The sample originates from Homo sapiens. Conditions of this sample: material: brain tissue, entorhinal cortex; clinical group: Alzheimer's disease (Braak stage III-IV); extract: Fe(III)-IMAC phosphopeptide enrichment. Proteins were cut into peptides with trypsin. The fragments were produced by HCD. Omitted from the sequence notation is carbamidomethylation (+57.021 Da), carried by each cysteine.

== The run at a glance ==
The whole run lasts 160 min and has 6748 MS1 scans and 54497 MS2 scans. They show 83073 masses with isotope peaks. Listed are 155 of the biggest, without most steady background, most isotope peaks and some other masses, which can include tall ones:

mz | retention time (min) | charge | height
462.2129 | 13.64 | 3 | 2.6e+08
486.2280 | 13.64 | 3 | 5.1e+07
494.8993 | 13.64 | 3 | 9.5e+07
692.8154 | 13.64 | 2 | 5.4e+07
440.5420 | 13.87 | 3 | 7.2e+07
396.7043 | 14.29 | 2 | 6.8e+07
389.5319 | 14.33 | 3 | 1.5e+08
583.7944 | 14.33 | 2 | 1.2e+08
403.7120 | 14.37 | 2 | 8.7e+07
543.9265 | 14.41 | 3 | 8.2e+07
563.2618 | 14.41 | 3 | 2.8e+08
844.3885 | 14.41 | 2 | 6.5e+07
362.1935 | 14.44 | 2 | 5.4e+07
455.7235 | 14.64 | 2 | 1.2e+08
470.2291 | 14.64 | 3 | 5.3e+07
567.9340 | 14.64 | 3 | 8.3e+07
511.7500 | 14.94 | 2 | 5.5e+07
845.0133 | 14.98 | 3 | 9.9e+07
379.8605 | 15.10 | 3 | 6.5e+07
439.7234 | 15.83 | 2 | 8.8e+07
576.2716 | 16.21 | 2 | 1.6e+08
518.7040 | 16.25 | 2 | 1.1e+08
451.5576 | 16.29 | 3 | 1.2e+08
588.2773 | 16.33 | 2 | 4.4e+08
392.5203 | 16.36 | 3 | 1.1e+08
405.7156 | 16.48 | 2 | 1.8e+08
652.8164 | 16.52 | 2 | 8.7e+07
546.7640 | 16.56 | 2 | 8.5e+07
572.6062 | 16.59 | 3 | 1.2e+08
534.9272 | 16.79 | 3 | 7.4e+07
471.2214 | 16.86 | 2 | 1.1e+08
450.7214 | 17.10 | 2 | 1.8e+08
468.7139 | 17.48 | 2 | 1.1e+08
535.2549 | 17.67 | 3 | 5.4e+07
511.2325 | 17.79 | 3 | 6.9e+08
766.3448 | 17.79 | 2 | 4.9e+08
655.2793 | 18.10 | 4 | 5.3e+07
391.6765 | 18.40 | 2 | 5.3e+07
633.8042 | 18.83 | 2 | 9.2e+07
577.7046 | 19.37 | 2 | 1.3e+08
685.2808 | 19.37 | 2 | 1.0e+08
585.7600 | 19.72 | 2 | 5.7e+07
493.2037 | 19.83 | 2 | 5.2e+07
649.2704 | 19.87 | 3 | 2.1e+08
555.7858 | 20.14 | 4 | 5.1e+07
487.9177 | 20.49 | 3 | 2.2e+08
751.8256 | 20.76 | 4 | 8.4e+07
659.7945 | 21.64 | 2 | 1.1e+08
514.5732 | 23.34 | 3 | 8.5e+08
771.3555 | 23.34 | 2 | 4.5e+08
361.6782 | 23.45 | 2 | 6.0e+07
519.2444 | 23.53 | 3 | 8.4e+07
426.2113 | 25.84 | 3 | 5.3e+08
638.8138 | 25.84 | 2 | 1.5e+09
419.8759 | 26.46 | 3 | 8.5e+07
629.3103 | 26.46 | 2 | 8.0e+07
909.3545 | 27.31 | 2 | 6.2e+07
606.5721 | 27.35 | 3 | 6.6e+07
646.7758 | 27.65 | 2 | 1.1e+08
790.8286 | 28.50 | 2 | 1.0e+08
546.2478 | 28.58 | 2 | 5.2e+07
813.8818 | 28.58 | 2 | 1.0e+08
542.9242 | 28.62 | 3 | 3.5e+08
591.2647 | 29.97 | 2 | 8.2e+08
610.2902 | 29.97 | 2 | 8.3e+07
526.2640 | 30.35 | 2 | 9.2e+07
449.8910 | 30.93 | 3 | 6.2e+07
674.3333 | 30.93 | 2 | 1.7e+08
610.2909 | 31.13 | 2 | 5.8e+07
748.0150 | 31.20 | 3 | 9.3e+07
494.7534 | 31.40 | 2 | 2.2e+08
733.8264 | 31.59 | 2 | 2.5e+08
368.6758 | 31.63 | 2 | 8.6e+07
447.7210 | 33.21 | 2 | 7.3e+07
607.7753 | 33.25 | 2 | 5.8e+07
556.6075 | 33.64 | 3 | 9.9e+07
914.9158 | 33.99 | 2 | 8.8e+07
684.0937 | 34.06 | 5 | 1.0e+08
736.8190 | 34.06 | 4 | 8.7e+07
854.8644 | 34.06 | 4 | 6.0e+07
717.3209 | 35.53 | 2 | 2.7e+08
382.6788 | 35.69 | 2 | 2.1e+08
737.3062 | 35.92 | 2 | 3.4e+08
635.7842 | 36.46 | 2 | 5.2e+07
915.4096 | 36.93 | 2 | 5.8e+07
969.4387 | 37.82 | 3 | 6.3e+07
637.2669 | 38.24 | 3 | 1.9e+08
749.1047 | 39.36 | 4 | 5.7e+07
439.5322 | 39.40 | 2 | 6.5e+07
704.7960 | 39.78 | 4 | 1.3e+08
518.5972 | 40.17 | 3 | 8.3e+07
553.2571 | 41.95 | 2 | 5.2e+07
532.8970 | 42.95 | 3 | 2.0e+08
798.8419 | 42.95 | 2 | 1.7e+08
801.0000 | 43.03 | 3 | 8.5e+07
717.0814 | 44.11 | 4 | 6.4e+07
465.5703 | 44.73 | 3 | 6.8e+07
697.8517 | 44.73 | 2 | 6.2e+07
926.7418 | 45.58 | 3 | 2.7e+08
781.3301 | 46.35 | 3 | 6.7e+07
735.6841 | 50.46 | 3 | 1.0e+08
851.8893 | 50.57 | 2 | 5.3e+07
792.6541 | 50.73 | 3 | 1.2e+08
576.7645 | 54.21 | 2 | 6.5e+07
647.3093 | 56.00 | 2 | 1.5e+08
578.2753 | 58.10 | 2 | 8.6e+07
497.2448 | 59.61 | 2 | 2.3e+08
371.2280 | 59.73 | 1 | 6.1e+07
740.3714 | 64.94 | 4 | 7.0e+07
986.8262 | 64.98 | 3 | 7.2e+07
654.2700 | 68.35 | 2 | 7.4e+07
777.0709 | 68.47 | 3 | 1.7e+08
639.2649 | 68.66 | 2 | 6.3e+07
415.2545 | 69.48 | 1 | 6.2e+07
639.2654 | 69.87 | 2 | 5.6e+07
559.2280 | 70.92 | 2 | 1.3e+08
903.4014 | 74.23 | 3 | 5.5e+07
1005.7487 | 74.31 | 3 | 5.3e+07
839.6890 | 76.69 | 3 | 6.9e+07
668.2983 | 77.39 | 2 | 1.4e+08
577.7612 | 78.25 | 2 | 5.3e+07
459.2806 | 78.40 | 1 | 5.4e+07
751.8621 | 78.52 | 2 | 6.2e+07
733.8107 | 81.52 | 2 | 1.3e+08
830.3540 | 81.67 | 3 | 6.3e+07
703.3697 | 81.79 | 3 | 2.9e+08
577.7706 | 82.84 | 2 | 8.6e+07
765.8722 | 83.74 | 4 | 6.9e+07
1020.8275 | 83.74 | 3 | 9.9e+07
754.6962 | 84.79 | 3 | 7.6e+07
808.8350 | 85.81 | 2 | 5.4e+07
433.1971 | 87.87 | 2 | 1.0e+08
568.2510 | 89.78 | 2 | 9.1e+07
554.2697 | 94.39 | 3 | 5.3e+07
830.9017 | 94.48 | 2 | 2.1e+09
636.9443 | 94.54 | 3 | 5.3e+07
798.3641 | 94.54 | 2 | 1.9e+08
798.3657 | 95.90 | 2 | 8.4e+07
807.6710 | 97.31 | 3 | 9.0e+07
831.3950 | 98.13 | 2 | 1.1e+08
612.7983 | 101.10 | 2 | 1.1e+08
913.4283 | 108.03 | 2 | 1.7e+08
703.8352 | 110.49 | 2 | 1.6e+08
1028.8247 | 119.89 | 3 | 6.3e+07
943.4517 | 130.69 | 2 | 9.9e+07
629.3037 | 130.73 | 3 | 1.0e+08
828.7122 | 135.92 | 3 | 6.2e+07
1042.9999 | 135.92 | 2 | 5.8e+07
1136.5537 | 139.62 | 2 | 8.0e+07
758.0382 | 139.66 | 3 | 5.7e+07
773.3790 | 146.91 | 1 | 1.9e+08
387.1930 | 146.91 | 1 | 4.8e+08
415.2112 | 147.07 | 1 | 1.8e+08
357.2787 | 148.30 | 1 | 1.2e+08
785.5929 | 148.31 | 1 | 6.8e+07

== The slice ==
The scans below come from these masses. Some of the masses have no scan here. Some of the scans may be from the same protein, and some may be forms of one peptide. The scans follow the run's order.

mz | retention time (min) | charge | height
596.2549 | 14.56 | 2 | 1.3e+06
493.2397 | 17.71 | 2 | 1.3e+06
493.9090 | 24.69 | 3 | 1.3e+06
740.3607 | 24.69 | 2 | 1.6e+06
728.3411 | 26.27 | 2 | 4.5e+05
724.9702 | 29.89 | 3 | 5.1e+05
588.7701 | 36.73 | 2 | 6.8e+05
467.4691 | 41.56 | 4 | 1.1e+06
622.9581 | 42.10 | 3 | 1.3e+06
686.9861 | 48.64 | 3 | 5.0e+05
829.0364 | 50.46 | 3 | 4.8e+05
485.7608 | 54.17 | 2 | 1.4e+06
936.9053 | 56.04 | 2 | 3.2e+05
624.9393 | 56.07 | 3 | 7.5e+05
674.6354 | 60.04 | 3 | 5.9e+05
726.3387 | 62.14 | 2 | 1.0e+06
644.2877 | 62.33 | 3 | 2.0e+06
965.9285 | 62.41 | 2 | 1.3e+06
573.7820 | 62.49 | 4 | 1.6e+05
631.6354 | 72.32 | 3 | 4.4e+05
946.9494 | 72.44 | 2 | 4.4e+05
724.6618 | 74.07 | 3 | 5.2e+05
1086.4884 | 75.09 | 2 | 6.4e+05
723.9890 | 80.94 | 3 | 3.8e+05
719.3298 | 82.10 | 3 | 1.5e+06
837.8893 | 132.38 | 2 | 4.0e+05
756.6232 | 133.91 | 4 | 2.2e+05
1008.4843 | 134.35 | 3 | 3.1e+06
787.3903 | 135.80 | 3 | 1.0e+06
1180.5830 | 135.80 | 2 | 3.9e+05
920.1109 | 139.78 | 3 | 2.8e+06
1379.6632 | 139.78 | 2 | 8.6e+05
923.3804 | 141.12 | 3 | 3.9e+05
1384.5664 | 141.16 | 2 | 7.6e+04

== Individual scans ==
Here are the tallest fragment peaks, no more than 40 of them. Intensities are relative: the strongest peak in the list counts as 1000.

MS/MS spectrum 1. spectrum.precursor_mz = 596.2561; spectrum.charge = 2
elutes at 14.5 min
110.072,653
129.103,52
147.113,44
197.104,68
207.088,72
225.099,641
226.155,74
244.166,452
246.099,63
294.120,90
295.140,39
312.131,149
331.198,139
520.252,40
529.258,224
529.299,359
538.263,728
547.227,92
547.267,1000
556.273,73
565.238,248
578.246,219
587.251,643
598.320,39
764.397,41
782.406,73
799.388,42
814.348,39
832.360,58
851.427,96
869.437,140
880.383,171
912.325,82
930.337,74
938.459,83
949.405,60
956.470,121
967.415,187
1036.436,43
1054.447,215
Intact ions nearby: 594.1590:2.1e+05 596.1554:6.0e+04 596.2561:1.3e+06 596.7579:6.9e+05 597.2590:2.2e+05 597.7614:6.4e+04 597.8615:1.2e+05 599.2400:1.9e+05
Peak labels:
y1: 147.113
y2: 244.166
y3: 331.198
y5: 529.299
y8: 880.383
y9: 967.415
y10: 1054.447
b2: 225.099
b3: 312.131
y1-H2O: 129.103
y2-H2O: 226.155
y6-H3PO4: 598.320
y8-H3PO4: 782.406
y9-H3PO4: 869.437
y9-H2O: 949.405
y10-H3PO4: 956.470
y10-H2O: 1036.436
b2-H2O: 207.088
b3-H2O: 294.120
b6-H3PO4: 565.238
b9-H2O: 930.337
a2: 197.104
prec-H3PO4++: 547.267
prec-H2O++: 587.251
immonium H: 110.072
Suggested sequence: HSSPSS(+79.97)PTSPK
Estimated confidence: fairly confident, 90%
Runners-up: HSSPS(+79.97)SPTSPK (doubtful, 5%)
Protein: Cyclin-dependent kinase 14 (CDK14, O94921)

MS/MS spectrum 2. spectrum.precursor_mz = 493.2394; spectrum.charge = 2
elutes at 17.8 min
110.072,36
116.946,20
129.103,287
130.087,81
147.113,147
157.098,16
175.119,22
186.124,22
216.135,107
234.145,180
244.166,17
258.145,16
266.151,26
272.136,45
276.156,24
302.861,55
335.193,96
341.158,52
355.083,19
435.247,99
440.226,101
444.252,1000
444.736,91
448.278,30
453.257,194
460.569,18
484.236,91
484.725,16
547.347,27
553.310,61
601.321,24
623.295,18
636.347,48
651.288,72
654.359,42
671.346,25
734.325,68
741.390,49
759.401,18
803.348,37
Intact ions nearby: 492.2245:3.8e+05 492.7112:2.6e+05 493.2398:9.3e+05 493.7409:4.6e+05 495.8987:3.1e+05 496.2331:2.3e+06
Peak labels:
y1: 147.113
y2: 234.145
y3: 335.193
y4: 448.278
y5: 547.347
b2: 272.136
b5: 651.288
y1-H2O: 129.103
y1-NH3: 130.087
y2-H2O: 216.135
b3-H3PO4: 341.158
b4-H3PO4: 440.226
b5-H3PO4: 553.310
b6-H3PO4: 654.359
b6-H2O: 734.325
b7-H3PO4: 741.390
a5: 623.295
prec-H3PO4++: 444.252
prec-H2O++: 484.236
prec-NH3++: 484.725
Suggested sequence: RDS(+79.97)VLTSK
Estimated confidence: confident, 99%
Runners-up: none found
Protein: DnaJ homolog subfamily C member 8 (DNAJC8, O75937)

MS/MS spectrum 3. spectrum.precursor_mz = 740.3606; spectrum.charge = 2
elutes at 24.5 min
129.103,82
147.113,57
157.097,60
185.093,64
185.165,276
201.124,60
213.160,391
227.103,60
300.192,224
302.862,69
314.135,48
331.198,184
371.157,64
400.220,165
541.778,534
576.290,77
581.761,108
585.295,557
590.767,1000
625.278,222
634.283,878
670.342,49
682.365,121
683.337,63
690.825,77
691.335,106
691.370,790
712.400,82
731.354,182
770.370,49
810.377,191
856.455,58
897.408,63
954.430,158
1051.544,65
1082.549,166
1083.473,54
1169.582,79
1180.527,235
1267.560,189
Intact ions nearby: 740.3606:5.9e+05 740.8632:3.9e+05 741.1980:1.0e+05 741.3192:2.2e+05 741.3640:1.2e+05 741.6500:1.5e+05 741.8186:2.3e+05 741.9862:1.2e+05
Peak labels:
y1: 147.113
y3: 331.198
y7: 810.377
y8: 897.408
y9: 954.430
y10: 1083.473
y11: 1180.527
y11++: 590.767
y12: 1267.560
y12++: 634.283
y13++: 690.825
b2: 213.160
b3: 300.192
b7: 670.342
y1-H2O: 129.103
y4-H3PO4: 400.220
y7-H3PO4: 712.400
y9-H3PO4: 856.455
y11-H3PO4: 1082.549
y11-H3PO4++: 541.778
y11-H2O++: 581.761
y12-H3PO4: 1169.582
y12-H3PO4++: 585.295
y12-H2O++: 625.278
b11-H3PO4: 1051.544
a2: 185.165
prec-H3PO4++: 691.370
prec-H2O++: 731.354
internal SP-CO: 157.097
internal SP: 185.093
internal LS: 201.124
internal PE: 227.103
internal SPE: 314.135
internal SPEG: 371.157
Suggested sequence: VLSPEGSPSKS(+79.97)PSK
Estimated confidence: fairly confident, 95%
Runners-up: none found
Protein: Gamma-adducin (ADD3, Q9UEY8)

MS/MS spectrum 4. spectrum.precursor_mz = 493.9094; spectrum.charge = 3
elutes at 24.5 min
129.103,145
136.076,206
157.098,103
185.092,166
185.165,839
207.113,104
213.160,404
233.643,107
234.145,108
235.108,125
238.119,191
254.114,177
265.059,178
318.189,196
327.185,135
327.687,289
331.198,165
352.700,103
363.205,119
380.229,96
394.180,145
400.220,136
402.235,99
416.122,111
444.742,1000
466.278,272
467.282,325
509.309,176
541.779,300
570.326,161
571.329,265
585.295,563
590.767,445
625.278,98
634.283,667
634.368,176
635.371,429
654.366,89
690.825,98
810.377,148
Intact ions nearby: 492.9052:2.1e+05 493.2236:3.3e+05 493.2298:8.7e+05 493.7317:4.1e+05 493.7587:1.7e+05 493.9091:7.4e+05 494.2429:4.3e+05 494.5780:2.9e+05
The same neutral mass as scan 3, in a different charge state and at about the same time. The peaks in common include scan 3's b2, y3, y7, y11++, y12++ and y13++.
Peak labels:
y2: 234.145
y3: 331.198
y7: 810.377
y11++: 590.767
y11+++: 394.180
y12++: 634.283
y13++: 690.825
b2: 213.160
y1-H2O: 129.103
y3-H2O++: 157.098
y4-H3PO4: 400.220
y11-H3PO4++: 541.779
y12-H3PO4++: 585.295
y12-H2O++: 625.278
a2: 185.165
internal SP: 185.092
internal S(+79.97)P: 265.059
Suggested sequence: VLSPEGSPSKS(+79.97)PSK
Estimated confidence: fairly confident, 90%
Runners-up: VLSPEGSPS(+79.97)KSPSK (doubtful, 5%)
Protein: Gamma-adducin (ADD3, Q9UEY8)

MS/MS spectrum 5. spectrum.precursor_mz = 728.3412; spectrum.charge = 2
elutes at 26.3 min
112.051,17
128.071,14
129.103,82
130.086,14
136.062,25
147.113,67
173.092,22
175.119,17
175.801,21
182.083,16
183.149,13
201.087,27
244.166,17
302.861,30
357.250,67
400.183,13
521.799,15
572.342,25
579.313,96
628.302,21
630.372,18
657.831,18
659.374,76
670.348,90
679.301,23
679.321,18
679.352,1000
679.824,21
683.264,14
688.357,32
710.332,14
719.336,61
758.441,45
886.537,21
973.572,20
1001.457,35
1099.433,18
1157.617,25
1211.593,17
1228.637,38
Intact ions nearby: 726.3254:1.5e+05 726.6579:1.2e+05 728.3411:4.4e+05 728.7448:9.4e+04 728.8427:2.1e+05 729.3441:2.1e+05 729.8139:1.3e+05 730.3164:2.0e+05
Peak labels:
y1: 147.113
y3: 357.250
y6: 572.342
y7: 659.374
y8: 758.441
y9: 886.537
y10: 973.572
y12++: 628.302
b2: 201.087
b11: 1099.433
y1-H2O: 129.103
y1-NH3: 130.086
y11-H3PO4++: 521.799
y12-H3PO4: 1157.617
y12-H3PO4++: 579.313
b11-H3PO4: 1001.457
b13-H3PO4: 1211.593
a2: 173.092
prec-H3PO4++: 679.352
prec-H2O++: 719.336
Suggested sequence: AEDS(+79.97)SKVSGGTPIK
Estimated confidence: fairly confident, 95%
Runners-up: none found
Protein: Gamma-adducin (ADD3, Q9UEY8)

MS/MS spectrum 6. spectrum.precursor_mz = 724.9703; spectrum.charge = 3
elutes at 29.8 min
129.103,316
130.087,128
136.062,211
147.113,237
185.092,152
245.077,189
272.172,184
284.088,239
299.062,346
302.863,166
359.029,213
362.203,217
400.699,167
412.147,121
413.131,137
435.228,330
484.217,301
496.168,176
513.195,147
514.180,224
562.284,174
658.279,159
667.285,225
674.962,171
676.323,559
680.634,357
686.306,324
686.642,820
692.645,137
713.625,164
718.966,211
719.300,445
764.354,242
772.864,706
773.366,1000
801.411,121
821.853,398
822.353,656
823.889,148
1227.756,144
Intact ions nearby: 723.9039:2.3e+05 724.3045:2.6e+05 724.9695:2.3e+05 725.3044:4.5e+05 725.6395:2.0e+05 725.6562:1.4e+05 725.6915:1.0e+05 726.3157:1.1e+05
Peak labels:
y1: 147.113
y15++: 821.853
y1-H2O: 129.103
y1-NH3: 130.087
y8-H2O++: 484.217
y15-H3PO4++: 772.864
b3-NH3: 284.088
b4-H2O: 412.147
b4-NH3: 413.131
b5-H2O: 513.195
b5-NH3: 514.180
prec-H2O+++: 718.966
prec-NH3+++: 719.300
y15-H3PO4++ isotope: 773.366
y15++ isotope: 822.353
Suggested sequence: QGDETPSTNNGSDDEKT(+79.97)GLK
Estimated confidence: doubtful, 25%
Runners-up: QGDETPSTNNGS(+79.97)DDEKTGLK (doubtful, 20%); QGDETPST(+79.97)NNGSDDEKTGLK (doubtful, 5%)
Protein: Rab GTPase-activating protein 1 (RABGAP1, Q9Y3P9), if the peptide is right

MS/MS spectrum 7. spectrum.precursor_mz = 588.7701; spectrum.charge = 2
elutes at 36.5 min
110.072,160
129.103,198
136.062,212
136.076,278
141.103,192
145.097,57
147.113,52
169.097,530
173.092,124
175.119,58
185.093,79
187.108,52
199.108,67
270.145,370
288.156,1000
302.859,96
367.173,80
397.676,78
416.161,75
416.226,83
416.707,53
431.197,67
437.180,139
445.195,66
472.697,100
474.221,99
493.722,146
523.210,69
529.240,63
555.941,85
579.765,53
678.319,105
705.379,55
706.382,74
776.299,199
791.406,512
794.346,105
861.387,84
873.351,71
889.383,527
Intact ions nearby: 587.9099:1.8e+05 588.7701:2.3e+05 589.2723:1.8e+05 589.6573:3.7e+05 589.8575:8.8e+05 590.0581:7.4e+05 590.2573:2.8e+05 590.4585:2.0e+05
Peak labels:
y3: 288.156
b6: 776.299
b7: 889.383
b7++: 445.195
b8++: 493.722
b9++: 529.240
y2-H2O: 173.092
y3-H2O: 270.145
b6-H3PO4: 678.319
b7-H3PO4: 791.406
a7: 861.387
prec-H2O++: 579.765
internal PA-CO: 141.103
internal PA: 169.097
immonium H: 110.072
Suggested sequence: HKS(+79.97)DVEIPAT
Estimated confidence: leaning, 70%
Runners-up: none found
Protein: Gamma-adducin (ADD3, Q9UEY8), if the peptide is right

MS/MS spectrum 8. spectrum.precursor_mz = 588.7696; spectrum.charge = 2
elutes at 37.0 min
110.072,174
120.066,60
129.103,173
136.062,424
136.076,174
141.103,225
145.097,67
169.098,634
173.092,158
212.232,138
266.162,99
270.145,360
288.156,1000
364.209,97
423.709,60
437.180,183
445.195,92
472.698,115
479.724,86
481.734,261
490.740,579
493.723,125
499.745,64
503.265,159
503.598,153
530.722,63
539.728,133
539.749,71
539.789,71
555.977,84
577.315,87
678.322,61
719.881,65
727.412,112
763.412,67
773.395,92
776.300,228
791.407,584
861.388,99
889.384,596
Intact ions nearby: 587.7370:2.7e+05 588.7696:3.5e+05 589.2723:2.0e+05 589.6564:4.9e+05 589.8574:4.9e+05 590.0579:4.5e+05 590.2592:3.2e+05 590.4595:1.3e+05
Peak labels:
y1: 120.066
y3: 288.156
b2: 266.162
b6: 776.300
b7: 889.384
b7++: 445.195
b8++: 493.723
y2-H2O: 173.092
y3-H2O: 270.145
b6-H3PO4: 678.322
b7-H3PO4: 791.407
a7: 861.388
internal PA-CO: 141.103
internal PA: 169.098
immonium H: 110.072
Suggested sequence: HKS(+79.97)DVEIPAT
Estimated confidence: confident, 99%
Runners-up: none found
Protein: Gamma-adducin (ADD3, Q9UEY8)

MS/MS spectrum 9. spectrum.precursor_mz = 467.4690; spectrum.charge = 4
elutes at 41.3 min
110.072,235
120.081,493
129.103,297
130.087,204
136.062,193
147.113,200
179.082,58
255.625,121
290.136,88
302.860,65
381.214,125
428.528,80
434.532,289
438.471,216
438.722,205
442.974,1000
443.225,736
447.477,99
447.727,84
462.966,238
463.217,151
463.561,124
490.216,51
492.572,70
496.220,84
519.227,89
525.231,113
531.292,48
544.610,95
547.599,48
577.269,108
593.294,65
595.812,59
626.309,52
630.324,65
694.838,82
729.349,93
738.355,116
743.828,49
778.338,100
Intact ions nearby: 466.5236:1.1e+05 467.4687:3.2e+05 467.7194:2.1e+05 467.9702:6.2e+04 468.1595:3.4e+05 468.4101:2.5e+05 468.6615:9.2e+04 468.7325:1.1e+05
Peak labels:
y1: 147.113
y3: 381.214
y5: 593.294
y9++: 531.292
y10++: 595.812
y14+++: 577.269
b4++: 255.625
b12++: 743.828
b12+++: 496.220
b13+++: 525.231
y1-H2O: 129.103
y1-NH3: 130.087
y11-H3PO4++: 630.324
b5-H3PO4++: 290.136
b12-H3PO4++: 694.838
b13-H3PO4++: 738.355
b13-H2O++: 778.338
prec-H3PO4++++: 442.974
prec-H2O++++: 462.966
prec-NH3++++: 463.217
immonium H: 110.072
immonium F: 120.081
prec-H3PO4++++ isotope: 443.225
Suggested sequence: HTRDS(+79.97)EAQRLPDSFK
Estimated confidence: fairly confident, 95%
Runners-up: none found
Protein: Stomatin (STOM, P27105)

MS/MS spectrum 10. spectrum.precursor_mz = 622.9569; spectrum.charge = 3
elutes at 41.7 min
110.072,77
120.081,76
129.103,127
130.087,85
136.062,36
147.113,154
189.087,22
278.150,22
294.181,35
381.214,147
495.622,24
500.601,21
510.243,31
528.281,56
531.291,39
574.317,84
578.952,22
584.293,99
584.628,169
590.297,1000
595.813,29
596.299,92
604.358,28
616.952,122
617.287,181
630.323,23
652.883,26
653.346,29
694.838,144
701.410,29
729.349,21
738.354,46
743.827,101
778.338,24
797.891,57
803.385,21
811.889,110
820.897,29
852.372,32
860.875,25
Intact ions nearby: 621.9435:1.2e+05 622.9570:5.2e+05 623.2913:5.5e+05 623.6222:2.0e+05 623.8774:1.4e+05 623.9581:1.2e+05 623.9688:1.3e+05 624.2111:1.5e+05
The same neutral mass as scan 9, at another charge and at about the same time. Shared peaks include that scan's b12++, y1, y3, y9++ and y10++.
Peak labels:
y1: 147.113
y2: 294.181
y3: 381.214
y9++: 531.291
y10++: 595.813
b4: 510.243
b12++: 743.827
b14++: 860.875
y1-H2O: 129.103
y1-NH3: 130.087
y11-H3PO4++: 630.323
b12-H3PO4++: 694.838
b13-H3PO4++: 738.354
b13-H2O++: 778.338
b14-H3PO4++: 811.889
prec-H3PO4+++: 590.297
prec-H2O+++: 616.952
prec-NH3+++: 617.287
immonium H: 110.072
immonium F: 120.081
Suggested sequence: HTRDS(+79.97)EAQRLPDSFK
Estimated confidence: fairly confident, 90%
Runners-up: none found
Protein: Stomatin (STOM, P27105)

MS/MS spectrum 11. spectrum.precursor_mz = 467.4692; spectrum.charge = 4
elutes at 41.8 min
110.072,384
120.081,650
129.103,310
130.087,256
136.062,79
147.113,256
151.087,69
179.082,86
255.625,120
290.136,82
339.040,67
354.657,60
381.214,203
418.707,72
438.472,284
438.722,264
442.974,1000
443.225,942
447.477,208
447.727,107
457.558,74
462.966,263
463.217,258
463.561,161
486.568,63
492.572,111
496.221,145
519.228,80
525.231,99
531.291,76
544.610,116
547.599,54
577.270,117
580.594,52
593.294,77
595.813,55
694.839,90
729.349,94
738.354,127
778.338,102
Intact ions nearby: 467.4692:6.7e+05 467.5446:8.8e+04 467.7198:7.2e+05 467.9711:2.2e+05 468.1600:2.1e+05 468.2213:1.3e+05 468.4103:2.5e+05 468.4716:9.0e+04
Same precursor as scan 9. Shared peaks include that scan's b12+++, b13+++, y1, y3, y5, y9++, y10++ and y14+++.
Peak labels:
y1: 147.113
y3: 381.214
y5: 593.294
y9++: 531.291
y10++: 595.813
y14+++: 577.270
b4++: 255.625
b12+++: 496.221
b13+++: 525.231
y1-H2O: 129.103
y1-NH3: 130.087
b5-H3PO4++: 290.136
b6-H3PO4++: 354.657
b12-H3PO4++: 694.839
b13-H3PO4++: 738.354
b13-H2O++: 778.338
prec-H3PO4++++: 442.974
prec-H2O++++: 462.966
prec-NH3++++: 463.217
immonium H: 110.072
immonium F: 120.081
prec-H3PO4++++ isotope: 443.225
Suggested sequence: HTRDS(+79.97)EAQRLPDSFK
Estimated confidence: fairly confident, 85%
Runners-up: HT(+79.97)RDSEAQRLPDSFK (doubtful, 10%)
Protein: Stomatin (STOM, P27105)

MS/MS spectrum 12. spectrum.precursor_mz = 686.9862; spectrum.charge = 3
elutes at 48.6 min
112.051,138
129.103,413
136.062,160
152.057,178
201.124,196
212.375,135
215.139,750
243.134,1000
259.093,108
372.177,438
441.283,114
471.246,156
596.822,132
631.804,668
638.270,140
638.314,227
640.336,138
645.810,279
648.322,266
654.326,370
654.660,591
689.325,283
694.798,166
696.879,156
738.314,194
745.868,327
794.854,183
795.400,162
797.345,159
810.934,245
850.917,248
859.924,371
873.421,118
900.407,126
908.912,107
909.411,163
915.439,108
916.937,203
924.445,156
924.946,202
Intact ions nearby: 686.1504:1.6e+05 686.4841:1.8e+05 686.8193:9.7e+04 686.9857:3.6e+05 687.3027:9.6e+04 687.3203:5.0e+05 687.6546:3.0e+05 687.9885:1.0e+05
Peak labels:
y12++: 694.798
y13++: 738.314
y14++: 794.854
y16++: 908.912
b2: 243.134
b3: 372.177
b4: 471.246
y1-H2O: 129.103
y4-H3PO4: 441.283
y12-H3PO4++: 645.810
y13-H3PO4++: 689.325
y14-H3PO4++: 745.868
y15-H3PO4++: 795.400
y16-H3PO4++: 859.924
y17-H3PO4++: 924.445
a2: 215.139
prec-H3PO4+++: 654.326
internal LS: 201.124
internal EE: 259.093
prec-H3PO4+++ isotope: 654.660
y16++ isotope: 909.411
y17-H3PO4++ isotope: 924.946
Suggested sequence: IEEVLSPEGSPSKS(+79.97)PS(+79.97)KK
Estimated confidence: tentative, 40%
Runners-up: IEEVLSPEGS(+79.97)PSKS(+79.97)PSKK (doubtful, 15%); IEEVLSPEGSPS(+79.97)KS(+79.97)PSKK (doubtful, 15%); IEEVLSPEGSPS(+79.97)KSPS(+79.97)KK (doubtful, 10%)
Protein: Gamma-adducin (ADD3, Q9UEY8), if the peptide is right

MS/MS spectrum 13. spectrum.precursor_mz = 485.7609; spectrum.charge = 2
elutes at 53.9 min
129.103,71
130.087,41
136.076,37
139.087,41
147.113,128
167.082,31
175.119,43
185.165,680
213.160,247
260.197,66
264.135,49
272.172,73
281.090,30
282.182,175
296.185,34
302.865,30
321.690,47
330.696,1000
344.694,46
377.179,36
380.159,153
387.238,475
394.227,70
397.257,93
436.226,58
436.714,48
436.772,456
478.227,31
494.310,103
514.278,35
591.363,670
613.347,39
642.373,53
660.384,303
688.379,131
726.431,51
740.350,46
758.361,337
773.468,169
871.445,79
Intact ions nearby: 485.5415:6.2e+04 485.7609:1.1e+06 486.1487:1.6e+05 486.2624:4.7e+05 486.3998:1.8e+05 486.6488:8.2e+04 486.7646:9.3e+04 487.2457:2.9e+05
Peak labels:
y1: 147.113
y2: 260.197
y3: 397.257
y4: 494.310
y5: 591.363
y5++: 296.185
y6: 758.361
y7: 871.445
y7++: 436.226
b2: 213.160
b3: 380.159
y1-H2O: 129.103
y1-NH3: 130.087
y6-H3PO4: 660.384
y6-H2O: 740.350
y6-H3PO4++: 330.696
y7-H3PO4: 773.468
y7-H3PO4++: 387.238
b3-H3PO4: 282.182
b6-H3PO4: 613.347
b7-H3PO4: 726.431
a2: 185.165
prec-H3PO4++: 436.772
internal LS(+79.97): 281.090
Suggested sequence: VLS(+79.97)PPHIK
Estimated confidence: confident, 99%
Runners-up: none found
Protein: Ubiquitin-associated protein 1 (UBAP1, Q9NZ09)

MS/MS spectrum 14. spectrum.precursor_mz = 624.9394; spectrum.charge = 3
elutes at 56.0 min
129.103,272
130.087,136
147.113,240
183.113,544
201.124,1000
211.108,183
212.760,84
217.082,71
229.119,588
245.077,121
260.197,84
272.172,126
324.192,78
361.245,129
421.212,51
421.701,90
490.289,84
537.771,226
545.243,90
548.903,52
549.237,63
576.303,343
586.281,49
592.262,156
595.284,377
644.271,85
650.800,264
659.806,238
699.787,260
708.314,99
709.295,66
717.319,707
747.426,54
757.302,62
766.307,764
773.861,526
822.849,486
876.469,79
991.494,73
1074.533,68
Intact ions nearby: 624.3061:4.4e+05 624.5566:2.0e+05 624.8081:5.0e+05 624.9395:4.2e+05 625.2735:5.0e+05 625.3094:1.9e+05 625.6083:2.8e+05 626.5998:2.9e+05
Peak labels:
y1: 147.113
y2: 260.197
y3: 361.245
y4: 490.289
y6: 747.426
y7: 876.469
y8: 991.494
y10++: 644.271
y12++: 766.307
y13++: 822.849
y13+++: 548.903
b2: 229.119
y1-H2O: 129.103
y1-NH3: 130.087
y9-H3PO4: 1074.533
y9-H3PO4++: 537.771
y10-H3PO4++: 595.284
y11-H3PO4++: 659.806
y11-H2O++: 699.787
y12-H3PO4++: 717.319
y12-H2O++: 757.302
y13-H3PO4++: 773.861
b2-H2O: 211.108
b3-H2O: 324.192
a2: 201.124
internal DE-CO: 217.082
internal DE: 245.077
y13+++ isotope: 549.237
Suggested sequence: EVLDEDT(+79.97)DEEKETLK
Estimated confidence: confident, 99%
Runners-up: none found
Protein: Rab GTPase-activating protein 1 (RABGAP1, Q9Y3P9)

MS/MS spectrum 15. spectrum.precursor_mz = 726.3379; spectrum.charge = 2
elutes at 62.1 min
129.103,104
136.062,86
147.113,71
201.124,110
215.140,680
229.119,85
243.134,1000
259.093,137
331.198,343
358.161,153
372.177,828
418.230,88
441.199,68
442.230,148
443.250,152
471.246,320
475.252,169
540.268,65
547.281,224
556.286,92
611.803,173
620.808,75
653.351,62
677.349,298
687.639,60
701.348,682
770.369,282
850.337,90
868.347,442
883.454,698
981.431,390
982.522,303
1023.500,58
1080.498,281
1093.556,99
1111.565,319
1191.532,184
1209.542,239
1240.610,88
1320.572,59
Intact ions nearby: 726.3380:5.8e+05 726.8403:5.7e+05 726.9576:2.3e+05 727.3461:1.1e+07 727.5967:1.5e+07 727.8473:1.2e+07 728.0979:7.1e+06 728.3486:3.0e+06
Peak labels:
y1: 147.113
y3: 331.198
y4: 418.230
y5: 475.252
y7: 701.348
y8: 868.347
y9: 981.431
y10: 1080.498
y11: 1209.542
b2: 243.134
b3: 372.177
b4: 471.246
y1-H2O: 129.103
y8-H3PO4: 770.369
y8-H2O: 850.337
y9-H3PO4: 883.454
y9-H3PO4++: 442.230
y10-H3PO4: 982.522
y11-H3PO4: 1111.565
y11-H2O: 1191.532
y11-H3PO4++: 556.286
y12-H3PO4: 1240.610
y12-H2O: 1320.572
y12-H3PO4++: 620.808
b6-H3PO4: 653.351
b10-H3PO4: 1023.500
a2: 215.140
a4: 443.250
prec-H3PO4++: 677.349
internal EV-CO: 201.124
internal EV: 229.119
internal EE: 259.093
internal EEV: 358.161
Suggested sequence: IEEVLS(+79.97)PEGSPSK
Estimated confidence: confident, 99%
Runners-up: none found
Protein: Gamma-adducin (ADD3, Q9UEY8)

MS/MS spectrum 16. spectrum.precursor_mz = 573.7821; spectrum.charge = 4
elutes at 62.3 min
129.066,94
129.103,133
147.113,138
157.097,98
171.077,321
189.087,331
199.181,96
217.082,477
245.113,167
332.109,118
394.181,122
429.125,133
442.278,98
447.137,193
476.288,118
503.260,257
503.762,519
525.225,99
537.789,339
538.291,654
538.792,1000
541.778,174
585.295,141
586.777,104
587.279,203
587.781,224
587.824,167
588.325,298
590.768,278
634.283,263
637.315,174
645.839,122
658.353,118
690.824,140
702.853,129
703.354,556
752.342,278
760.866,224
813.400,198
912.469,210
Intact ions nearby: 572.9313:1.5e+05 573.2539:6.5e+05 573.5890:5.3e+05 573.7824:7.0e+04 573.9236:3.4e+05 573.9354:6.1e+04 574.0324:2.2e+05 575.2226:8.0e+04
Peak labels:
y1: 147.113
y11++: 590.768
y11+++: 394.181
y12++: 634.283
y13++: 690.824
b7: 813.400
b8: 912.469
y1-H2O: 129.103
y11-H3PO4++: 541.778
y12-H3PO4++: 585.295
b5-NH3: 538.291
a2: 157.097
Suggested sequence: SPEKIEEVLSPEGS(+79.97)PSKSPSK
Estimated confidence: doubtful, 35%
Runners-up: SPEKIEEVLSPEGSPSKS(+79.97)PSK (doubtful, 25%); SPEKIEEVLSPEGSPSKSPS(+79.97)K (doubtful, 20%); SPEKIEEVLSPEGSPS(+79.97)KSPSK (doubtful, 5%)
Protein: Gamma-adducin (ADD3, Q9UEY8)

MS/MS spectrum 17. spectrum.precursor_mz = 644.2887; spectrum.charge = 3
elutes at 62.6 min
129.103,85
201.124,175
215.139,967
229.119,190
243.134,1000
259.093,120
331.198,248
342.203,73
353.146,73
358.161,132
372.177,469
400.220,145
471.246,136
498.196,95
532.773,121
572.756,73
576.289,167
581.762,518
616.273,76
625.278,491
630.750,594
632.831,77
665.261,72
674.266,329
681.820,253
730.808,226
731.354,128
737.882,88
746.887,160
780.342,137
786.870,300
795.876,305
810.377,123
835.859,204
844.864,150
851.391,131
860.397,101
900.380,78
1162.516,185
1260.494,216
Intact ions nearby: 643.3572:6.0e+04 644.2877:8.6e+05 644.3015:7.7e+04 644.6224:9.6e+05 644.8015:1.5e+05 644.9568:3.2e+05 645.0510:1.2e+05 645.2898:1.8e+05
Compared with scan 15, this peptide measures about 479.18 Da heavier. Shared peaks include scan 15's b2, b3, b4 and y3.
Peak labels:
y3: 331.198
y4: 498.196
y7: 810.377
y11: 1260.494
y11++: 630.750
y12++: 674.266
y13++: 730.808
y14++: 780.342
y15++: 844.864
b2: 243.134
b3: 372.177
b4: 471.246
y1-H2O: 129.103
y4-H3PO4: 400.220
y11-H3PO4: 1162.516
y11-H3PO4++: 581.762
y12-H3PO4++: 625.278
y12-H2O++: 665.261
y13-H3PO4++: 681.820
y14-H3PO4++: 731.354
y15-H3PO4++: 795.876
y15-H2O++: 835.859
y16-H3PO4++: 860.397
y16-H2O++: 900.380
a2: 215.139
internal LS: 201.124
internal EV: 229.119
internal EE: 259.093
internal EVL: 342.203
internal EEV: 358.161
Suggested sequence: IEEVLSPEGS(+79.97)PSKS(+79.97)PSK
Estimated confidence: fairly confident, 95%
Runners-up: none found
Protein: Gamma-adducin (ADD3, Q9UEY8)

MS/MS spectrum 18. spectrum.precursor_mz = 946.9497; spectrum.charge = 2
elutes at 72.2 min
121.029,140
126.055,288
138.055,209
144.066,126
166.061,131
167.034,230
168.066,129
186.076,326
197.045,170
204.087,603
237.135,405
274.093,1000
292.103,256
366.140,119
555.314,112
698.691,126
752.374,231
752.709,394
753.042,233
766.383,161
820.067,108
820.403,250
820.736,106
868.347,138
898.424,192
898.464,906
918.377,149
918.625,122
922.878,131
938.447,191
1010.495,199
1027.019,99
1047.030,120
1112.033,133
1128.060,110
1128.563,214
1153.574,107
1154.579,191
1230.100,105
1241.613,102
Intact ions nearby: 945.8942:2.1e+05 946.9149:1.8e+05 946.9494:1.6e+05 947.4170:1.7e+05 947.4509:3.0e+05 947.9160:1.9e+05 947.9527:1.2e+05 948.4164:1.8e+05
Peak labels:
y8: 868.347
b5: 555.314
prec-NH3++: 938.447
Suggested sequence: SPEKIEEVLSPEGSPS(+79.97)K
Estimated confidence: doubtful, 25%
Runners-up: SPEKIEEVLS(+79.97)PEGSPSK (doubtful, 15%); SPEKIEEVLSPEGS(+79.97)PSK (doubtful, 10%); S(+79.97)PEKIEEVLSPEGSPSK (doubtful, 5%)
Protein: Gamma-adducin (ADD3, Q9UEY8), if the peptide is right

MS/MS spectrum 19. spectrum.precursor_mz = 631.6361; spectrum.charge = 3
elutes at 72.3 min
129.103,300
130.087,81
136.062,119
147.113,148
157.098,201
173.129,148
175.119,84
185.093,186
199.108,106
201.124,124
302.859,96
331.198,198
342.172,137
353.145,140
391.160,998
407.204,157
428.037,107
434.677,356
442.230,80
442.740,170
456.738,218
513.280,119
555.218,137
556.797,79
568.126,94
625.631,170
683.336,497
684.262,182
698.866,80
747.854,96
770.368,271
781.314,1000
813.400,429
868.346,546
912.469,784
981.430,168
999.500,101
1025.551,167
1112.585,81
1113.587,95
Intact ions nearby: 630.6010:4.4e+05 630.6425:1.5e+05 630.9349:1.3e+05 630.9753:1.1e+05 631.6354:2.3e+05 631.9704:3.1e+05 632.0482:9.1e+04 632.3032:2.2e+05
Against scan 15, the neutral mass is about 441.23 Da heavier. Recurring here: that scan's y1, y3, y8 and y9. Shifted by that mass: that scan's b3 to 813.400 (b7 here), b4 to 912.469 (b8 here).
Peak labels:
y1: 147.113
y3: 331.198
y5: 555.218
y6: 684.262
y7: 781.314
y7++: 391.160
y8: 868.346
y8++: 434.677
y9: 981.430
b2: 185.093
b4: 442.230
b7: 813.400
b7++: 407.204
b8: 912.469
b8++: 456.738
b9: 1025.551
b9++: 513.280
b10: 1112.585
b10++: 556.797
y1-H2O: 129.103
y1-NH3: 130.087
y7-H3PO4: 683.336
y7-H3PO4++: 342.172
y8-H3PO4: 770.368
a2: 157.098
prec-H2O+++: 625.631
internal LS-CO: 173.129
internal LS: 201.124
b10 isotope: 1113.587
Suggested sequence: SPEKIEEVLSPEGS(+79.97)PSK
Estimated confidence: confident, 98%
Runners-up: none found
Protein: Gamma-adducin (ADD3, Q9UEY8)

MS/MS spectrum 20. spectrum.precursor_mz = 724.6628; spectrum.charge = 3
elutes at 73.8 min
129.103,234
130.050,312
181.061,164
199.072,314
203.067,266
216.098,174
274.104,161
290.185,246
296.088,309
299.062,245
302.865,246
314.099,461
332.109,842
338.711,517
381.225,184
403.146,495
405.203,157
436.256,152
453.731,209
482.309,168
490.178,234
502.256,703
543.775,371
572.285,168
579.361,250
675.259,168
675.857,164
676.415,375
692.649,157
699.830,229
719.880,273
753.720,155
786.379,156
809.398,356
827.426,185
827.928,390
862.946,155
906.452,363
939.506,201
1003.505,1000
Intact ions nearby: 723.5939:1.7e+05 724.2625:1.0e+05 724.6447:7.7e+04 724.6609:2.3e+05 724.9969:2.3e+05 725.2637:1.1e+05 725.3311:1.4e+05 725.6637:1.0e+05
Peak labels:
y3: 381.225
y7: 809.398
y7++: 405.203
y8: 906.452
y8++: 453.731
y9: 1003.505
y9++: 502.256
y12++: 699.830
b1: 130.050
b3: 332.109
b4: 403.146
b5: 490.178
b7: 675.259
y1-H2O: 129.103
y9-CH4SO: 939.506
y10-H3PO4++: 543.775
b2-H2O: 199.072
b3-H2O: 314.099
internal SD: 203.067
internal SQ: 216.098
internal SDA: 274.104
Suggested sequence: (+42.01)-SSDASQGVITT(+79.97)PPPPSM(+15.99)PHK
Estimated confidence: fairly confident, 95%
Runners-up: none found
Protein: Gamma-adducin (ADD3, Q9UEY8)

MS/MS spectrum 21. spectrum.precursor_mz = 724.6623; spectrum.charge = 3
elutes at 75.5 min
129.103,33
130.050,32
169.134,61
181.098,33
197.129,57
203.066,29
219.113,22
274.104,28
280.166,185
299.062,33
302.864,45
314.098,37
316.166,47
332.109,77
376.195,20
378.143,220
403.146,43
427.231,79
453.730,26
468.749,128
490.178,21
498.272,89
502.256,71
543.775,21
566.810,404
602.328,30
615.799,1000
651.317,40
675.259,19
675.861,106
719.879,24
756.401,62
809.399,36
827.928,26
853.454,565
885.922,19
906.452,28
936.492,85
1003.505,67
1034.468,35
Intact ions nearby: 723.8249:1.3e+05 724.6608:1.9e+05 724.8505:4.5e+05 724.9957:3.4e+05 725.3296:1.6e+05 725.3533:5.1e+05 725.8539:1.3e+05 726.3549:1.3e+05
Same precursor as scan 20, but 2 min later. The peaks in common include that scan's b4, b5, b7, y7, y8, y8++, y9 and y9++.
Peak labels:
y7: 809.399
y8: 906.452
y8++: 453.730
y9: 1003.505
y9++: 502.256
b1: 130.050
b3: 332.109
b4: 403.146
b5: 490.178
b7: 675.259
y1-H2O: 129.103
y10-H3PO4++: 543.775
b3-H2O: 314.098
Suggested sequence: (+42.01)-SSDASQGVITT(+79.97)PPPPSM(+15.99)PHK
Estimated confidence: fairly confident, 85%
Runners-up: none found
Protein: Gamma-adducin (ADD3, Q9UEY8)

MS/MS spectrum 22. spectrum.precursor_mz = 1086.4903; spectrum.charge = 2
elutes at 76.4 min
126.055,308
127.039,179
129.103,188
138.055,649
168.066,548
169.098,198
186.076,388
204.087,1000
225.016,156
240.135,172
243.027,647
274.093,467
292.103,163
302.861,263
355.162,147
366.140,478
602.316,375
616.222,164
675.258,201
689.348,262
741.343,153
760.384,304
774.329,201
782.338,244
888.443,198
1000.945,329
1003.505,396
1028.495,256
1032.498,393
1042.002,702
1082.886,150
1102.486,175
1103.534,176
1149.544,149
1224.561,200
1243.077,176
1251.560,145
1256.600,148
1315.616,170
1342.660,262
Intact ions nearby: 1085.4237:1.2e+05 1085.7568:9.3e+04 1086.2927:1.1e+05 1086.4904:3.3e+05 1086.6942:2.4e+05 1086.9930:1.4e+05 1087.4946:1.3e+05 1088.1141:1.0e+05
Peak labels:
y9: 1003.505
b7: 675.258
b8: 774.329
y1-H2O: 129.103
y8-H2O: 888.443
Suggested sequence: (+42.01)-SSDASQGVITT(+79.97)PPPPSM(+15.99)PHK
Estimated confidence: tentative, 50%
Runners-up: (+42.01)-SSDASQGVIT(+79.97)TPPPPSM(+15.99)PHK (doubtful, 5%)
Protein: Gamma-adducin (ADD3, Q9UEY8), if the peptide is right

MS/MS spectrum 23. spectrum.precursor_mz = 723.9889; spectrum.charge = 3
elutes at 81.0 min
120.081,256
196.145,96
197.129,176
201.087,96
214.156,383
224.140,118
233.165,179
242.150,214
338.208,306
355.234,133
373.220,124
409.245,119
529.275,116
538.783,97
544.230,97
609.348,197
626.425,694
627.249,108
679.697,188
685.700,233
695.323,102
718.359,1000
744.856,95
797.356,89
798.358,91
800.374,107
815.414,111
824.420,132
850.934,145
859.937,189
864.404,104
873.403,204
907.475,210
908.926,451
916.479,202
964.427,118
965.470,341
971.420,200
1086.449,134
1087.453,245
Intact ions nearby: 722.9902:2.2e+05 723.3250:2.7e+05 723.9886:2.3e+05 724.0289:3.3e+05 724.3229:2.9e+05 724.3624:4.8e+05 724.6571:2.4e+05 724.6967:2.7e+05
Peak labels:
y3: 373.220
y5: 627.249
y7: 797.356
y9: 971.420
b10: 1086.449
y5-H3PO4: 529.275
a2: 233.165
immonium F: 120.081
y7 isotope: 798.358
Suggested sequence: FLDDSHGDQALSSGLSS(+79.97)PTR
Estimated confidence: leaning, 65%
Runners-up: FLDDSHGDQALSSGLS(+79.97)SPTR (doubtful, 20%)
Protein: Isoform 2 of Cytoplasmic polyadenylation element-binding protein 3 (CPEB3, Q8NE35-2) (or a close relative)

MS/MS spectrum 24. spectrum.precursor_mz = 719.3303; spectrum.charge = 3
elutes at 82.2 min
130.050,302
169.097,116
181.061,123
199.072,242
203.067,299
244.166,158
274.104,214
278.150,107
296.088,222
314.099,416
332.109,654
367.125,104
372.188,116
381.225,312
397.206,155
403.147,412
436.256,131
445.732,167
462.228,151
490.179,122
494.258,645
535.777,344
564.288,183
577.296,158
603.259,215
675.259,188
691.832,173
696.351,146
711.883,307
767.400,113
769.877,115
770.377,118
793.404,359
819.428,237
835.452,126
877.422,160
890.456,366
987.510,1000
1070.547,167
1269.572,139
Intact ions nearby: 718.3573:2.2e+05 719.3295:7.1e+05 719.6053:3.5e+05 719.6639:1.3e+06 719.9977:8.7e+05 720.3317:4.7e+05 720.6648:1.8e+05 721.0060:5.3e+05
Relative to scan 21, this peptide measures about 16.00 Da lighter. Shared peaks include scan 21's b1, b3, b4, b5 and b7. Shifted by that mass, divided by the ion's charge: scan 21's y7 to 793.404, y8 to 890.456, y8++ to 445.732, y9 to 987.510, y9++ to 494.258.
Peak labels:
y3: 381.225
y6: 696.351
y7: 793.404
y7++: 397.206
y8: 890.456
y8++: 445.732
y9: 987.510
y9++: 494.258
y11: 1269.572
y12++: 691.832
y14++: 769.877
y16++: 877.422
b1: 130.050
b3: 332.109
b4: 403.147
b5: 490.179
b7: 675.259
y10-H3PO4: 1070.547
y10-H3PO4++: 535.777
b2-H2O: 199.072
b3-H2O: 314.099
internal SD: 203.067
internal SDA: 274.104
internal SQGV: 372.188
y14++ isotope: 770.377
Suggested sequence: (+42.01)-SSDASQGVITT(+79.97)PPPPSMPHK
Estimated confidence: confident, 98%
Runners-up: none found
Protein: Gamma-adducin (ADD3, Q9UEY8)

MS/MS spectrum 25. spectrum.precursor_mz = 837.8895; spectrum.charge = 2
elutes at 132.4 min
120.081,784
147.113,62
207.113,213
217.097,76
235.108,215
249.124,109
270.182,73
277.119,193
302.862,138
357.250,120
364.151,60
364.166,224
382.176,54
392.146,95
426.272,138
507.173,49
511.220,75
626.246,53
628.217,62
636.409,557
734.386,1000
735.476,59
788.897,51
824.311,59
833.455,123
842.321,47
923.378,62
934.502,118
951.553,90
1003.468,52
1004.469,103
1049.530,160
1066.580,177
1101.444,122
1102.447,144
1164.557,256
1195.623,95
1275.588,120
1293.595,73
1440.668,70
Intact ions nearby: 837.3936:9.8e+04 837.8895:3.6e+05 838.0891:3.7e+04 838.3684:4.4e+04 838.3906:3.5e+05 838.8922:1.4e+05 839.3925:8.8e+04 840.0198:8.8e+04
Peak labels:
y1: 147.113
y3: 357.250
y6: 734.386
y7: 833.455
y8: 934.502
y9: 1049.530
y10: 1164.557
y11: 1293.595
y12: 1440.668
b2: 235.108
b3: 382.176
b4: 511.220
b5: 626.246
b7: 842.321
y4-H3PO4: 426.272
y6-H3PO4: 636.409
y7-H3PO4: 735.476
y9-H3PO4: 951.553
y10-H3PO4: 1066.580
y11-H3PO4: 1195.623
y11-H2O: 1275.588
b2-H2O: 217.097
b3-H2O: 364.166
b7-H2O: 824.311
b8-H2O: 923.378
a2: 207.113
prec-H3PO4++: 788.897
internal FE-CO: 249.124
internal FE: 277.119
internal SFE: 364.151
internal FED: 392.146
internal FEDD: 507.173
immonium F: 120.081
Suggested sequence: FSFEDDTVPLS(+79.97)PLK
Estimated confidence: confident, 99%
Runners-up: none found
Protein: Gamma-adducin (ADD3, Q9UEY8)

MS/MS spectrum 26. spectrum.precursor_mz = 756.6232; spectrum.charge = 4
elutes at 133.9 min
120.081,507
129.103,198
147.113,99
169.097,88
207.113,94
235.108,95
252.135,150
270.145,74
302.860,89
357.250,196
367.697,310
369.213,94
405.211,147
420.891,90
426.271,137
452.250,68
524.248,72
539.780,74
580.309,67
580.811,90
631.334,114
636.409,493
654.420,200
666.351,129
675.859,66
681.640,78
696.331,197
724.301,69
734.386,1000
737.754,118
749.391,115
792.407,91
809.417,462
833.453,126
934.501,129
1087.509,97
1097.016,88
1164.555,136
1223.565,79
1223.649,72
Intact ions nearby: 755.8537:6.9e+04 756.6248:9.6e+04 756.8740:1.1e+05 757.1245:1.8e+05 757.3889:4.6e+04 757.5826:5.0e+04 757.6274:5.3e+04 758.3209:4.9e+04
Against scan 25, the neutral mass is about 1348.70 Da heavier. Recurring here: that scan's y1, y3, y6, y7, y8 and y10.
Peak labels:
y1: 147.113
y3: 357.250
y4: 524.248
y6: 734.386
y6++: 367.697
y7: 833.453
y8: 934.501
y10: 1164.555
b6: 696.331
b7: 809.417
b7++: 405.211
b10++: 539.780
b15++: 792.407
y1-H2O: 129.103
y4-H3PO4: 426.271
y6-H3PO4: 636.409
b11-H2O++: 580.309
b13-H2O++: 666.351
b20-NH3++: 1087.509
internal PA: 169.097
internal FS-CO: 207.113
internal FS: 235.108
internal PAT-H2O: 252.135
internal PAT: 270.145
internal PATV: 369.213
immonium F: 120.081
b11-H2O++ isotope: 580.811
Suggested sequence: HKSDVEIPATVTAFSFEDDTVPLS(+79.97)PLK
Estimated confidence: fairly confident, 90%
Runners-up: none found
Protein: Gamma-adducin (ADD3, Q9UEY8)

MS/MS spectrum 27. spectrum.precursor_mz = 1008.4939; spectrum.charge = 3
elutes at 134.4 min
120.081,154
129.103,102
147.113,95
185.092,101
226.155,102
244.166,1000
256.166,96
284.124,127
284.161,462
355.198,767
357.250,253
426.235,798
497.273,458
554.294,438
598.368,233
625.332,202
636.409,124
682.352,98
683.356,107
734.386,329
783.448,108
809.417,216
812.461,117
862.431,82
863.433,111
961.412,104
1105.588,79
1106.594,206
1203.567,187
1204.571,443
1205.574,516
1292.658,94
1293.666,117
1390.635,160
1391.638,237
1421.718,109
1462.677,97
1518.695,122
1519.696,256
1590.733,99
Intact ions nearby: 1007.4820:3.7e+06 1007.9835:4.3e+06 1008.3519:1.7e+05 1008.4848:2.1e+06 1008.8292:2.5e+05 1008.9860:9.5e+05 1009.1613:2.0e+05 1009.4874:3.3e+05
The same neutral mass as scan 26, at another charge. Recurring here: that scan's b7, y1, y3 and y6.
Peak labels:
y1: 147.113
y3: 357.250
y6: 734.386
b7: 809.417
y1-H2O: 129.103
y6-H3PO4: 636.409
immonium F: 120.081
Suggested sequence: HKSDVEIPATVTAFSFEDDTVPLS(+79.97)PLK
Estimated confidence: tentative, 55%
Runners-up: none found
Protein: Gamma-adducin (ADD3, Q9UEY8), if the peptide is right

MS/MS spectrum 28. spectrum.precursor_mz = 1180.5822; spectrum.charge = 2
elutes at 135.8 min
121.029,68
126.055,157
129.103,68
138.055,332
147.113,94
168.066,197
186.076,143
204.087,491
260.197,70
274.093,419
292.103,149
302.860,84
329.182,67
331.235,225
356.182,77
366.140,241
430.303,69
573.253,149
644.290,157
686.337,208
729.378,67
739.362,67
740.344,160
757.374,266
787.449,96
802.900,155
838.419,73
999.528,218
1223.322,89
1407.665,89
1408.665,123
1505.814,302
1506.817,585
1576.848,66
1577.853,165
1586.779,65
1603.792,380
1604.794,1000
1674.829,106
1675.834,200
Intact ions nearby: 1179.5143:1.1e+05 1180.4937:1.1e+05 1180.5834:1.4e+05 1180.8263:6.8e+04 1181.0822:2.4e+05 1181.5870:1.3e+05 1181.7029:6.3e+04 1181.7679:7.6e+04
Peak labels:
y1: 147.113
y2: 260.197
y3: 331.235
y4: 430.303
y7: 787.449
y9: 999.528
y12: 1407.665
y14: 1603.792
y15: 1674.829
b5: 573.253
b6: 686.337
b7: 757.374
y1-H2O: 129.103
y14-H3PO4: 1505.814
y15-H3PO4: 1576.848
b7-H2O: 739.362
b7-NH3: 740.344
a7: 729.378
internal TNL: 329.182
y12 isotope: 1408.665
y15 isotope: 1675.834
Suggested sequence: LDETNLAPVLQS(+79.97)PDGNWVALK
Estimated confidence: confident, 99%
Runners-up: none found
Protein: Rab effector MyRIP (MYRIP, Q8NFW9)

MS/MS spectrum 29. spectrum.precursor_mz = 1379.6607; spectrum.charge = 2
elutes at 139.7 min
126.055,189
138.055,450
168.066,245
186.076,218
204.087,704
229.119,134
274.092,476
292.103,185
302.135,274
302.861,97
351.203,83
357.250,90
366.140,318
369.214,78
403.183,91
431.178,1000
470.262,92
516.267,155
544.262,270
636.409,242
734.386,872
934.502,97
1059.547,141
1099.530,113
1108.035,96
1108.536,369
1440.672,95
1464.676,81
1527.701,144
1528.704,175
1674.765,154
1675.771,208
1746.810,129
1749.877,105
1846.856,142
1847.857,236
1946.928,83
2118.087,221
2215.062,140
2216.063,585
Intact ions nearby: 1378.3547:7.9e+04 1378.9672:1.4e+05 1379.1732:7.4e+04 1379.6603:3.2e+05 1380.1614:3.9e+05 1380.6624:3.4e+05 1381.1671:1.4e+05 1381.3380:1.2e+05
Compared with scan 26, this peptide measures about 265.16 Da lighter. Shared peaks include scan 26's y3, y6 and y8. Moved by the same mass: scan 26's b6 to 431.178 (b4 here), b7 to 544.262 (b5 here).
Peak labels:
y3: 357.250
y6: 734.386
y8: 934.502
y12: 1440.672
y13: 1527.701
y14: 1674.765
y16: 1846.856
y20: 2215.062
y20++: 1108.035
b3: 302.135
b4: 431.178
b5: 544.262
y6-H3PO4: 636.409
y20-NH3++: 1099.530
a4: 403.183
a5: 516.267
internal PATV: 369.214
internal PATVT: 470.262
y13 isotope: 1528.704
y14 isotope: 1675.771
y16 isotope: 1847.857
Suggested sequence: SDVEIPATVTAFSFEDDTVPLS(+79.97)PLK
Estimated confidence: fairly confident, 90%
Runners-up: none found
Protein: Gamma-adducin (ADD3, Q9UEY8)

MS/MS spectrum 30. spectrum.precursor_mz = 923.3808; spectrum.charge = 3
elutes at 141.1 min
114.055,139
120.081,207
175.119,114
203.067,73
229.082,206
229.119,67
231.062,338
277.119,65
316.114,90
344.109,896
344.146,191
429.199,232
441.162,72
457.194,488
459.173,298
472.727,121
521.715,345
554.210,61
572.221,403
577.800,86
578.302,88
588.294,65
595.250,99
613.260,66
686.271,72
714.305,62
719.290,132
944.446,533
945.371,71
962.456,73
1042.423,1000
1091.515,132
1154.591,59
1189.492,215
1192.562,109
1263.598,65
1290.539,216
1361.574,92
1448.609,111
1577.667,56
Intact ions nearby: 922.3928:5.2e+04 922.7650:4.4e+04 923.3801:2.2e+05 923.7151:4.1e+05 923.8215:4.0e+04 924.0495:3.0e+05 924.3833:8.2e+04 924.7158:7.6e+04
Peak labels:
y1: 175.119
y5: 686.271
y7: 945.371
y8: 1042.423
y8++: 521.715
y9: 1189.492
y9++: 595.250
y10: 1290.539
y11: 1361.574
y12: 1448.609
b1: 114.055
b2: 229.082
b3: 344.109
b4: 457.194
b5: 572.221
b6: 719.290
y5-H3PO4: 588.294
y8-H3PO4: 944.446
y8-H3PO4++: 472.727
y9-H3PO4: 1091.515
y10-H3PO4: 1192.562
y11-H3PO4: 1263.598
b5-H2O: 554.210
a3: 316.114
a4: 429.199
internal DD-CO: 203.067
internal DL: 229.119
internal DD: 231.062
internal FE: 277.119
internal DDL: 344.146
internal DDLD: 459.173
immonium F: 120.081
Suggested sequence: (+42.01)-ADDLDFETGDAGASATFPMQCS(+79.97)ALR
Estimated confidence: confident, 99%
Runners-up: none found
Protein: Eukaryotic translation initiation factor 5A-1 (EIF5A, P63241) (or a close relative)

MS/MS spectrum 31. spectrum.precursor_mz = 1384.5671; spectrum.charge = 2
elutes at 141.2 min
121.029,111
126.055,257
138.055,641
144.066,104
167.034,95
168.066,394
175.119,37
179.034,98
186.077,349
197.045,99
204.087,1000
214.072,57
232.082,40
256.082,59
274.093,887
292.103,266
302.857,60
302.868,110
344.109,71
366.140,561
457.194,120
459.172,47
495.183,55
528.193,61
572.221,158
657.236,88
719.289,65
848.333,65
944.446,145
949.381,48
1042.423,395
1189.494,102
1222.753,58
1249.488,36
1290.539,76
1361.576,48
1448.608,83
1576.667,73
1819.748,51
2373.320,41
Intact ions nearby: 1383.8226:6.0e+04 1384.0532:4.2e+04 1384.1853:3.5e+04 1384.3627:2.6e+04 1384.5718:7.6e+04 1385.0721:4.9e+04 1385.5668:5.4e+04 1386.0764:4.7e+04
Same neutral mass as scan 30, in a different charge state and at about the same time. The peaks in common include that scan's b5, b6, y1, y8, y9, y10, y11 and y12.
Peak labels:
y1: 175.119
y8: 1042.423
y9: 1189.494
y10: 1290.539
y11: 1361.576
y12: 1448.608
y14: 1576.667
y17: 1819.748
b3: 344.109
b4: 457.194
b5: 572.221
b6: 719.289
b7: 848.333
b8: 949.381
b12: 1249.488
y8-H3PO4: 944.446
internal DDLD: 459.172
Suggested sequence: (+42.01)-ADDLDFETGDAGASATFPMQCS(+79.97)ALR
Estimated confidence: confident, 99%
Runners-up: none found
Protein: Eukaryotic translation initiation factor 5A-1 (EIF5A, P63241) (or a close relative)

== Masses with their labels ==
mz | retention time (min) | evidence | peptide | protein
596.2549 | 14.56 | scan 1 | HSSPSS(+79.97)PTSPK (site uncertain) | CDK14
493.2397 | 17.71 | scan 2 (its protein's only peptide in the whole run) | RDS(+79.97)VLTSK | DNAJC8 (rests on one peptide)
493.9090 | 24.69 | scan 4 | VLSPEGSPSKS(+79.97)PSK (site uncertain) | ADD3
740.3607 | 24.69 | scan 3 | VLSPEGSPSKS(+79.97)PSK | ADD3
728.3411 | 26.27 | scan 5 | AEDS(+79.97)SKVSGGTPIK | ADD3
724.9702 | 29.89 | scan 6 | QGDETPSTNNGSDDEKT(+79.97)GLK (only a guess) | RABGAP1, if the peptide is right
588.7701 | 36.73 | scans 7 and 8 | HKS(+79.97)DVEIPAT | ADD3
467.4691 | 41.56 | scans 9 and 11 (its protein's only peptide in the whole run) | HTRDS(+79.97)EAQRLPDSFK | STOM (rests on one peptide)
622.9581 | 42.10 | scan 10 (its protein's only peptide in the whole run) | HTRDS(+79.97)EAQRLPDSFK | STOM (rests on one peptide)
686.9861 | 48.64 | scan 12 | IEEVLSPEGSPSKS(+79.97)PS(+79.97)KK (only a guess) | ADD3, if the peptide is right
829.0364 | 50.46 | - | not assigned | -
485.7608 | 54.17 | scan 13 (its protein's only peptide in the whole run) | VLS(+79.97)PPHIK | UBAP1 (rests on one peptide)
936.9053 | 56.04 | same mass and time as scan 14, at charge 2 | EVLDEDT(+79.97)DEEKETLK | RABGAP1
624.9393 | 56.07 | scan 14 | EVLDEDT(+79.97)DEEKETLK | RABGAP1
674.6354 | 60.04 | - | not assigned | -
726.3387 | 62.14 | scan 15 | IEEVLS(+79.97)PEGSPSK | ADD3
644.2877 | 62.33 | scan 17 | IEEVLSPEGS(+79.97)PSKS(+79.97)PSK | ADD3
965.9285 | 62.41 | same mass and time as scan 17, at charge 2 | IEEVLSPEGS(+79.97)PSKS(+79.97)PSK | ADD3
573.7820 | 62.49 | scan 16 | SPEKIEEVLSPEGS(+79.97)PSKSPSK (site uncertain) | ADD3
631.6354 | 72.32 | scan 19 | SPEKIEEVLSPEGS(+79.97)PSK | ADD3
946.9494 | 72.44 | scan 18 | SPEKIEEVLSPEGSPS(+79.97)K (only a guess) | ADD3, if the peptide is right
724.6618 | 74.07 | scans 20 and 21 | (+42.01)-SSDASQGVITT(+79.97)PPPPSM(+15.99)PHK | ADD3
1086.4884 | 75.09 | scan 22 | (+42.01)-SSDASQGVITT(+79.97)PPPPSM(+15.99)PHK (uncertain) | ADD3, if the peptide is right
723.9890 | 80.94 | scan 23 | FLDDSHGDQALSSGLSS(+79.97)PTR (site uncertain) | CPEB3 (or a close relative)
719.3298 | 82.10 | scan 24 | (+42.01)-SSDASQGVITT(+79.97)PPPPSMPHK | ADD3
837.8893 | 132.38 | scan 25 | FSFEDDTVPLS(+79.97)PLK | ADD3
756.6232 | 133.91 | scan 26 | HKSDVEIPATVTAFSFEDDTVPLS(+79.97)PLK | ADD3
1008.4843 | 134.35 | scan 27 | HKSDVEIPATVTAFSFEDDTVPLS(+79.97)PLK (uncertain) | ADD3, if the peptide is right
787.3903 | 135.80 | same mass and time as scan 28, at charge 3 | LDETNLAPVLQS(+79.97)PDGNWVALK | MYRIP
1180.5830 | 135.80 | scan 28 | LDETNLAPVLQS(+79.97)PDGNWVALK | MYRIP
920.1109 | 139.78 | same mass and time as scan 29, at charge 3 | SDVEIPATVTAFSFEDDTVPLS(+79.97)PLK | ADD3
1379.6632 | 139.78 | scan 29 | SDVEIPATVTAFSFEDDTVPLS(+79.97)PLK | ADD3
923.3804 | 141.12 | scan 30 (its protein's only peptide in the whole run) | (+42.01)-ADDLDFETGDAGASATFPMQCS(+79.97)ALR | EIF5A (or a close relative) (rests on one peptide)
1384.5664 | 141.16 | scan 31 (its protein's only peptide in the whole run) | (+42.01)-ADDLDFETGDAGASATFPMQCS(+79.97)ALR | EIF5A (or a close relative) (rests on one peptide)

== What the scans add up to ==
- Scans 3, 4, 5, 8, 15, 16, 17, 19, 20, 21, 24, 25, 26 and 29: 11 peptides of Gamma-adducin (ADD3, Q9UEY8). These scans cover residues 2-21, 400-426, 471-484 and 664-684 of its 706 residues. Scans 7, 12, 18, 22 and 27 may belong here too.